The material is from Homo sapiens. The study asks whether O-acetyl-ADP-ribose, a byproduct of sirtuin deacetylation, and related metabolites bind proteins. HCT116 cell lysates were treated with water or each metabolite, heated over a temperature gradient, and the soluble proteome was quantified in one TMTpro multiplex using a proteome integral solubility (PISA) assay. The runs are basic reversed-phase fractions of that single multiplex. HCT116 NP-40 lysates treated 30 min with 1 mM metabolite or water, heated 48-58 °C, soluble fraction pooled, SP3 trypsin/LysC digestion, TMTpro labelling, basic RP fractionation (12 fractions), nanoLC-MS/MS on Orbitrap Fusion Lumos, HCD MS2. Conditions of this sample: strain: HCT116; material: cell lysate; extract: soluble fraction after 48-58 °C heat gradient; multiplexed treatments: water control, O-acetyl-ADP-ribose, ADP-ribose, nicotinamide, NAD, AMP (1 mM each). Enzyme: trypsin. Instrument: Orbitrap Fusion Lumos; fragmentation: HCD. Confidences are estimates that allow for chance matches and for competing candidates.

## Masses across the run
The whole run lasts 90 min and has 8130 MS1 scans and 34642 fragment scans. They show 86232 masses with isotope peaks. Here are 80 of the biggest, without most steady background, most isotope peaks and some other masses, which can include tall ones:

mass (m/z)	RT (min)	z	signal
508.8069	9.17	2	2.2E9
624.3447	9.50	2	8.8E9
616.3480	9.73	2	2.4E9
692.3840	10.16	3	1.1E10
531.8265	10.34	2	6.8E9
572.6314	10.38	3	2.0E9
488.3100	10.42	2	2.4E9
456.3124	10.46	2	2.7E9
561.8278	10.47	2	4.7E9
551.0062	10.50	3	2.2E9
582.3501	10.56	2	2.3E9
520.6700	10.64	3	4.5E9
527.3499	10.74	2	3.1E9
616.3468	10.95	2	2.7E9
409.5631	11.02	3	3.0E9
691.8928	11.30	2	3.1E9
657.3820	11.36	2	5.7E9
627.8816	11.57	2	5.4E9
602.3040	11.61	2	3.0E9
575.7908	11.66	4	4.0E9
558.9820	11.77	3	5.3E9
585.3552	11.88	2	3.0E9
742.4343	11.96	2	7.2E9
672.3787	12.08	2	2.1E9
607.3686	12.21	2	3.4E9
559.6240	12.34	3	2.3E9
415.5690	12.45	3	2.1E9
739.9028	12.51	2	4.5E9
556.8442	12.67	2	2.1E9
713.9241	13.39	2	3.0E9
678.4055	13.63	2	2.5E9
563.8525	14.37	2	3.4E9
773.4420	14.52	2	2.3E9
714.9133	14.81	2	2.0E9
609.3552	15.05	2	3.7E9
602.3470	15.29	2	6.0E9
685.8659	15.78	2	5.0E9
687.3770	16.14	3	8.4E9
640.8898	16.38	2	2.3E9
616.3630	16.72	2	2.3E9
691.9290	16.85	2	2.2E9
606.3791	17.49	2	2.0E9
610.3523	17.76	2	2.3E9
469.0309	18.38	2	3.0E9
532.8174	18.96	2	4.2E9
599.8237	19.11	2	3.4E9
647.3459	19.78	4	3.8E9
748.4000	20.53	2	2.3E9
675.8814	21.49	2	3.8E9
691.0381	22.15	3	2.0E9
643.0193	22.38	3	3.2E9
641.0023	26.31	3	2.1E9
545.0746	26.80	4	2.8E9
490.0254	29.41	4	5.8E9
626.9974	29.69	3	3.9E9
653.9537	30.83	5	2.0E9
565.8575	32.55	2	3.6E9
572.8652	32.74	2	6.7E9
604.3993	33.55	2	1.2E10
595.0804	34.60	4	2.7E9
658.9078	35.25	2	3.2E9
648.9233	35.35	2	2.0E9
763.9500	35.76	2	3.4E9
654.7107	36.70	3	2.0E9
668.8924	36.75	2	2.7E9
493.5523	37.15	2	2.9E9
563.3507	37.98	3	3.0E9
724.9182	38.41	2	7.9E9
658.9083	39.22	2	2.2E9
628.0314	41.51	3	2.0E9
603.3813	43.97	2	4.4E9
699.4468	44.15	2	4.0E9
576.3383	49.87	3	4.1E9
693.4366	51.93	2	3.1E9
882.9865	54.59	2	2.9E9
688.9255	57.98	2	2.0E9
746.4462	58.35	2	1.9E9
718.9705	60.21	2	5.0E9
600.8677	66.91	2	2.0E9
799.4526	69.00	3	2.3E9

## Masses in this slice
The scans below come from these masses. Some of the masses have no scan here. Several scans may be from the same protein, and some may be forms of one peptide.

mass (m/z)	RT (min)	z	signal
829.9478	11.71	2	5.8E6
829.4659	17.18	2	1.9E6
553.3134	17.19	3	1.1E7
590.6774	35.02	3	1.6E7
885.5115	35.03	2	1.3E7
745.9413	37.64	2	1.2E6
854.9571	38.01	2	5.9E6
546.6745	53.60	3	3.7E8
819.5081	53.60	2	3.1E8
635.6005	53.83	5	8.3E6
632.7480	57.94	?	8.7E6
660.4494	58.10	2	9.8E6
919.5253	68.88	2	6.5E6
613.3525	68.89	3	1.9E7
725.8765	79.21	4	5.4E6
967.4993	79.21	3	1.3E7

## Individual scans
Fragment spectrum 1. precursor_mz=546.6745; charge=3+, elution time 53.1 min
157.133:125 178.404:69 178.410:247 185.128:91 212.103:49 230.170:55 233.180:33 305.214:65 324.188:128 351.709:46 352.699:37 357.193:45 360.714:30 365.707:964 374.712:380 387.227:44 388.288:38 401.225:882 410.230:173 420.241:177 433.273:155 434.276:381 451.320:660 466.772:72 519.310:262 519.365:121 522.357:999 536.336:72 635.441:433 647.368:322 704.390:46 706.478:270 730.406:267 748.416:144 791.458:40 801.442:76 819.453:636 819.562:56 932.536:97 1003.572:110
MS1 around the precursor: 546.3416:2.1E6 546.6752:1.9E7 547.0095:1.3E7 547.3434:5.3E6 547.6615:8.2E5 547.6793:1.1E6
Peptide call: [TMTpro]-DVQTALALAK[TMTpro] (prob. 99%)
From: 3-hydroxyacyl-CoA dehydrogenase type-2 (HSD17B10, Q99714)
Annotation:
y2	522.357
y1	451.320
b5	819.453
y3	635.441
b3	647.368
y4	706.478
b4-H2O	730.406
b2	519.310
b1	420.241
b4	748.416
internal-AL-CO	157.133
b7	1003.572
b6	932.536
internal-AL	185.128
b5-H2O	801.442
cleaved tag	305.214
y5	819.562
a5	791.458

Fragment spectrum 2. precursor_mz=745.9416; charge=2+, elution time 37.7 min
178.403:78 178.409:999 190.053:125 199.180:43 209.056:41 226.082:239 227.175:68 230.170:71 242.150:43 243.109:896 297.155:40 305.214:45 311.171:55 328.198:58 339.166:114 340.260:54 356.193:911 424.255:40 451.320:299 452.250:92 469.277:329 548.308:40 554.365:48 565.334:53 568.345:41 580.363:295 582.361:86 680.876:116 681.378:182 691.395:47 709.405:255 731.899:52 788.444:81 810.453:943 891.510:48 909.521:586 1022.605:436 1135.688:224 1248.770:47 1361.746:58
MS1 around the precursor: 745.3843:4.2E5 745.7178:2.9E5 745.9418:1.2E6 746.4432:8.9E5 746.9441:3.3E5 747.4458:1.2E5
Peptide call: NQLLLVTEEK[TMTpro] (prob. 99%)
From: MORC family CW-type zinc finger protein 3 (MORC3, Q14149)
Annotation:
y4	810.453
b3	356.193
b2	243.109
y5	909.521
y6	1022.605
b4	469.277
y1	451.320
y2	580.363
y3	709.405
b2-NH3	226.082
y7	1135.688
b3-NH3	339.166
b4-NH3	452.250
b5	582.361
internal-LL	227.175
a3	328.198
internal-LLL	340.260
b5-NH3	565.334
y5-H2O	891.510
a5	554.365
y8	1248.770
y3-H2O	691.395
cleaved tag	305.214
internal-LL-CO	199.180
internal-QL	242.150
y7²⁺	568.345

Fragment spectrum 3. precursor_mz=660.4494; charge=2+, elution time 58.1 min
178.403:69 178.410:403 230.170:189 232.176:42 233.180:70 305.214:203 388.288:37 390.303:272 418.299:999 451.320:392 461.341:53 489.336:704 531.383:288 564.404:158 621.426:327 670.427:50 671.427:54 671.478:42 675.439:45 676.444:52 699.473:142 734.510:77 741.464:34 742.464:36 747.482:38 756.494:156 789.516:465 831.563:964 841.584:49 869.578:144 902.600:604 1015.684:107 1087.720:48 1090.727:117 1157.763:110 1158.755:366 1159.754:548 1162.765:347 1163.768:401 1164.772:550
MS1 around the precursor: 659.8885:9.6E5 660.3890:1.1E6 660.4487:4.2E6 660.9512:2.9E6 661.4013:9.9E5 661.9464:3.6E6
Peptide call: [TMTpro]-LAPLGLK[TMTpro] (prob. 99%)
From: MAX gene-associated protein (MGA, Q8IWI9)
Annotation:
b1	418.299
y5	831.563
b2	489.336
y6	902.600
y1	451.320
y3	621.426
a1	390.303
cleaved tag	305.214
y2	564.404
b5	756.494
b6	869.578
b4	699.473
y4	734.510
a2	461.341
a6	841.584
a4	671.478

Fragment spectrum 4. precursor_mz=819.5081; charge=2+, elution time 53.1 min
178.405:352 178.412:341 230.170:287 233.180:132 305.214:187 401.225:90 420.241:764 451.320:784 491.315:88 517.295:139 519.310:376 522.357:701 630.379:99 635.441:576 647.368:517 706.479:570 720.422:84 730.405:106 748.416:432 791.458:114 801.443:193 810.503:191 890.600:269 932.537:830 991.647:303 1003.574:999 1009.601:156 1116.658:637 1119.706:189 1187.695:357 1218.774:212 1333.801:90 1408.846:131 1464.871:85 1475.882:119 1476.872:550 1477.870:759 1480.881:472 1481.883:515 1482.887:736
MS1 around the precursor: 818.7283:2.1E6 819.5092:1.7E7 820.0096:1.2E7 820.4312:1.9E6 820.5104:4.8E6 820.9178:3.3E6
Same neutral mass as scan 1, at another charge and at about the same time. Shared peaks include scan 1's b3, b4, b6, b7, y1, y2, y3 and y4.
Peptide call: [TMTpro]-DVQTALALAK[TMTpro] (prob. 99%)
From: 3-hydroxyacyl-CoA dehydrogenase type-2 (HSD17B10, Q99714)
Annotation:
b7	1003.574
b6	932.537
y1	451.320
b1	420.241
y2	522.357
b8	1116.658
y3	635.441
y4	706.479
b3	647.368
b4	748.416
b2	519.310
b9	1187.695
y7	991.647
y6	890.600
y9	1218.774
b5-H2O	801.443
parent-H2O²⁺	810.503
y8	1119.706
cleaved tag	305.214
b4-H2O	730.405
a2	491.315
a4	720.422

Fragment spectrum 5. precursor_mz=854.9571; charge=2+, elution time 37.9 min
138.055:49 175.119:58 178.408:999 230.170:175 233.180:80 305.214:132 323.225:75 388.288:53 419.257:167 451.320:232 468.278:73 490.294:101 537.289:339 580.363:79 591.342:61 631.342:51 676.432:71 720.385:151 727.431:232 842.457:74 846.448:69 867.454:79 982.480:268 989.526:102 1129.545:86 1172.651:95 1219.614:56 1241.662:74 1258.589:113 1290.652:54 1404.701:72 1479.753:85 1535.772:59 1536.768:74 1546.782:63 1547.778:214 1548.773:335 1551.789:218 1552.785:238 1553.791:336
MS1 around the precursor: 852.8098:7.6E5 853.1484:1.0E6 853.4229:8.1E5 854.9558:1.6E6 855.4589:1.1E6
Peptide call: [TMTpro]-NATEFDFEK[TMTpro] (prob. 99%)
From: MORC family CW-type zinc finger protein 3 (MORC3, Q14149)
Annotation:
b6	982.480
y1	451.320
y3	727.431
b1	419.257
b4	720.385
cleaved tag	305.214
b8	1258.589
y5	989.526
b2	490.294
b7	1129.545
y2	580.363
b5	867.454
y4	842.457
parent-NH3²⁺	846.448
b3	591.342
y7	1219.614
y8	1290.652

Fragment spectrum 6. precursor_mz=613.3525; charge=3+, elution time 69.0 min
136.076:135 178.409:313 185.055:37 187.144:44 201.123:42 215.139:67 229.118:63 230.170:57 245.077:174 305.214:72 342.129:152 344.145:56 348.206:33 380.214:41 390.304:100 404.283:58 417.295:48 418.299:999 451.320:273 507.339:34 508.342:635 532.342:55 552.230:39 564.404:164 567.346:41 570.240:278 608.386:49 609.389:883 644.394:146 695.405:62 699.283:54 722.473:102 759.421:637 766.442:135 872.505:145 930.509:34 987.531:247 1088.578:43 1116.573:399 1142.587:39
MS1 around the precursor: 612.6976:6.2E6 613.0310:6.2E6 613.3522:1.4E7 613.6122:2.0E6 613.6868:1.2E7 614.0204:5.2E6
Peptide call: [TMTpro]-IPEDLDEITGK[TMTpro] (prob. 99%)
From: MORC family CW-type zinc finger protein 3 (MORC3, Q14149)
Annotation:
b1	418.299
y3	609.389
b4	759.421
y2	508.342
b7	1116.573
internal-PEDLD	570.240
y1	451.320
b6	987.531
internal-ED	245.077
internal-PED	342.129
b3	644.394
b5	872.505
y4	722.473
a1	390.304
cleaved tag	305.214
internal-IT	215.139
internal-DL	229.118
internal-DLD	344.145
internal-PEDLDE	699.283
internal-IT-CO	187.144
a7	1088.578
internal-DL-CO	201.123

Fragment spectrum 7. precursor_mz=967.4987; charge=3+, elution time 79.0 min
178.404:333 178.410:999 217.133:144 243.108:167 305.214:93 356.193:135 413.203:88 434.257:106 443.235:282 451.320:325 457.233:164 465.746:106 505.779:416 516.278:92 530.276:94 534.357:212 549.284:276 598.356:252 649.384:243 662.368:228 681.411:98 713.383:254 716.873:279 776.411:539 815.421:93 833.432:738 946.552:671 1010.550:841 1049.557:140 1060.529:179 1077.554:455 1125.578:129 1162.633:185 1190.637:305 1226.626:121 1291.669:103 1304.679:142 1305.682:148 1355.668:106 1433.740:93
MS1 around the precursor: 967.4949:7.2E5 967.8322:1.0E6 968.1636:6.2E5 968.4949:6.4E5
Peptide call: [TMTpro]-EDLNGPFLNQLETDPSLDM[Oxidation]K[TMTpro] (prob. 99%)
From: Serine/arginine repetitive matrix protein 2 (SRRM2, Q9UQ35)
Annotation:
y6	1010.550
b5	833.432
y6-CH4SO	946.552
b4	776.411
b7	1077.554
y6²⁺	505.779
y1	451.320
b8	1190.637
b2	549.284
y3	713.383
y2	598.356
y3-CH4SO	649.384
b3	662.368
y2-CH4SO	534.357
y8-CH4SO	1162.633
b7-NH3	1060.529
internal-NQ	243.108
b9 M+1	1305.682
b9	1304.679
a7	1049.557
internal-LNQ	356.193
y7	1125.578
y8	1226.626
y9	1355.668
b1	434.257
y9-CH4SO	1291.669
cleaved tag	305.214
b5-H2O	815.421
internal-DPSL	413.203

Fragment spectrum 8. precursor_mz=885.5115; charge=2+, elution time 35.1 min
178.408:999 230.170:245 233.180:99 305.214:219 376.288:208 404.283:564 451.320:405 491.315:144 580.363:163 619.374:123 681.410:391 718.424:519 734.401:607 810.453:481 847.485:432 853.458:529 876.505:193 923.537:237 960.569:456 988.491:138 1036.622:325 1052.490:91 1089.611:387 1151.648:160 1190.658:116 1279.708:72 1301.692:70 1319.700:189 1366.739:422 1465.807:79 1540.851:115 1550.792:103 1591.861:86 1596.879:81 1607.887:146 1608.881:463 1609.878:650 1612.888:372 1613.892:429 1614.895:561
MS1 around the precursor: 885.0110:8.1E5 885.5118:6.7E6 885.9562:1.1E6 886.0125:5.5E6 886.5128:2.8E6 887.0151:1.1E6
Peptide call: [TMTpro]-VSQDLIETEK[TMTpro] (prob. 99%)
From: Isoform 4 of Inhibitor of nuclear factor kappa-B kinase-interacting protein (IKBIP, Q70UQ0-4)
Annotation:
b4	734.401
b1	404.283
y4	810.453
b6	960.569
b5	847.485
y9	1366.739
y1	451.320
y3	681.410
b7	1089.611
y6	1036.622
y5	923.537
cleaved tag	305.214
a1	376.288
parent-H2O²⁺	876.505
b9	1319.700
y2	580.363
y7	1151.648
b2	491.315
b3	619.374
b8	1190.658
y8	1279.708
b9-H2O	1301.692

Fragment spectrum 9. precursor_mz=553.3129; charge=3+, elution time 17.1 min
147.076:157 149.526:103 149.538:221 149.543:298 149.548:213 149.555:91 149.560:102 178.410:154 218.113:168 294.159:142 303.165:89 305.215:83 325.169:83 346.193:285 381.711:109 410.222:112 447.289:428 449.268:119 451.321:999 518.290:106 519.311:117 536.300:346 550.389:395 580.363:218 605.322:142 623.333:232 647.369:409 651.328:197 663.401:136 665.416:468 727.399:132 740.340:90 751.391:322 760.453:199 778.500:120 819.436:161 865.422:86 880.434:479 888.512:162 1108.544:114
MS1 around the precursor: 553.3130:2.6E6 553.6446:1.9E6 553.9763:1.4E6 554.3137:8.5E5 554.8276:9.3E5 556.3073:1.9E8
Peptide call: [TMTpro]-SGSSQELDVK[TMTpro] (prob. 99%)
From: Serine/arginine repetitive matrix protein 2 (SRRM2, Q9UQ35)
Annotation:
y1	451.321
b6	880.434
y3	665.416
y2	550.389
b3	536.300
b5	751.391
b4	623.333
b4-H2O	605.322
y4	778.500
b2	449.268
b8	1108.544
b3-H2O	518.290
cleaved tag	305.215

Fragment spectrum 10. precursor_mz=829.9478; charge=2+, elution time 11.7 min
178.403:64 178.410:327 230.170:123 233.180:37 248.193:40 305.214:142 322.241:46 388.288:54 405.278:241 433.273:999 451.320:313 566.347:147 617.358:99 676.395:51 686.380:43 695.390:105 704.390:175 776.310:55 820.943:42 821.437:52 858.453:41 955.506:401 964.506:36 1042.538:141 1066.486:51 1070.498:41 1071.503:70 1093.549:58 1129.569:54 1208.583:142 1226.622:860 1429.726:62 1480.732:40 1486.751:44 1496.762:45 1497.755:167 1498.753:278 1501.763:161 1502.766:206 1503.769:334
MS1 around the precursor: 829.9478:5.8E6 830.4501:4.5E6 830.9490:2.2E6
Peptide call: [TMTpro]-QPSSPYEDK[TMTpro] (prob. 99%)
From: Serine/arginine repetitive matrix protein 2 (SRRM2, Q9UQ35)
Annotation:
b1	433.273
y8	1226.622
y5	955.506
y1	451.320
a1	405.278
b4	704.390
y2	566.347
cleaved tag	305.214
b8	1208.583
y6	1042.538
y3	695.390
b3	617.358
b7	1093.549
y7	1129.569
parent-NH3²⁺	821.437
a4	676.395
b4-H2O	686.380
parent-H2O²⁺	820.943
y4	858.453
b6	964.506

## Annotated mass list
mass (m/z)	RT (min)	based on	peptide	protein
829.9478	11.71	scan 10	[TMTpro]-QPSSPYEDK[TMTpro]	SRRM2
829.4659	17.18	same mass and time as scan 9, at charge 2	[TMTpro]-SGSSQELDVK[TMTpro]	SRRM2
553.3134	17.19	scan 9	[TMTpro]-SGSSQELDVK[TMTpro]	SRRM2
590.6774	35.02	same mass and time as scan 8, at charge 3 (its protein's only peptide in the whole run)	[TMTpro]-VSQDLIETEK[TMTpro]	IKBIP (rests on one peptide)
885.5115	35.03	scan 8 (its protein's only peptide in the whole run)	[TMTpro]-VSQDLIETEK[TMTpro]	IKBIP (rests on one peptide)
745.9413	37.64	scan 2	NQLLLVTEEK[TMTpro]	MORC3
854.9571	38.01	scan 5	[TMTpro]-NATEFDFEK[TMTpro]	MORC3
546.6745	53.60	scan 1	[TMTpro]-DVQTALALAK[TMTpro]	HSD17B10
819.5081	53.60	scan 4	[TMTpro]-DVQTALALAK[TMTpro]	HSD17B10
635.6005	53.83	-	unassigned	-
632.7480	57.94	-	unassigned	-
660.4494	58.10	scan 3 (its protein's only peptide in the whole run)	[TMTpro]-LAPLGLK[TMTpro]	MGA (rests on one peptide)
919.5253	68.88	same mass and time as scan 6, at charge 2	[TMTpro]-IPEDLDEITGK[TMTpro]	MORC3
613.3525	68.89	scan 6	[TMTpro]-IPEDLDEITGK[TMTpro]	MORC3
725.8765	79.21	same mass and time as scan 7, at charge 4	[TMTpro]-EDLNGPFLNQLETDPSLDM[Oxidation]K[TMTpro]	SRRM2
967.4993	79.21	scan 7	[TMTpro]-EDLNGPFLNQLETDPSLDM[Oxidation]K[TMTpro]	SRRM2

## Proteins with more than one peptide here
- Scans 2, 5 and 6: 3 peptides of MORC family CW-type zinc finger protein 3 (MORC3, Q14149). These scans cover residues 206-214, 221-231 and 701-710 of its 939 residues.
- Scans 7, 9 and 10: 3 peptides of Serine/arginine repetitive matrix protein 2 (SRRM2, Q9UQ35). These scans cover residues 330-338, 1353-1372 and 1539-1548 of its 2752 residues.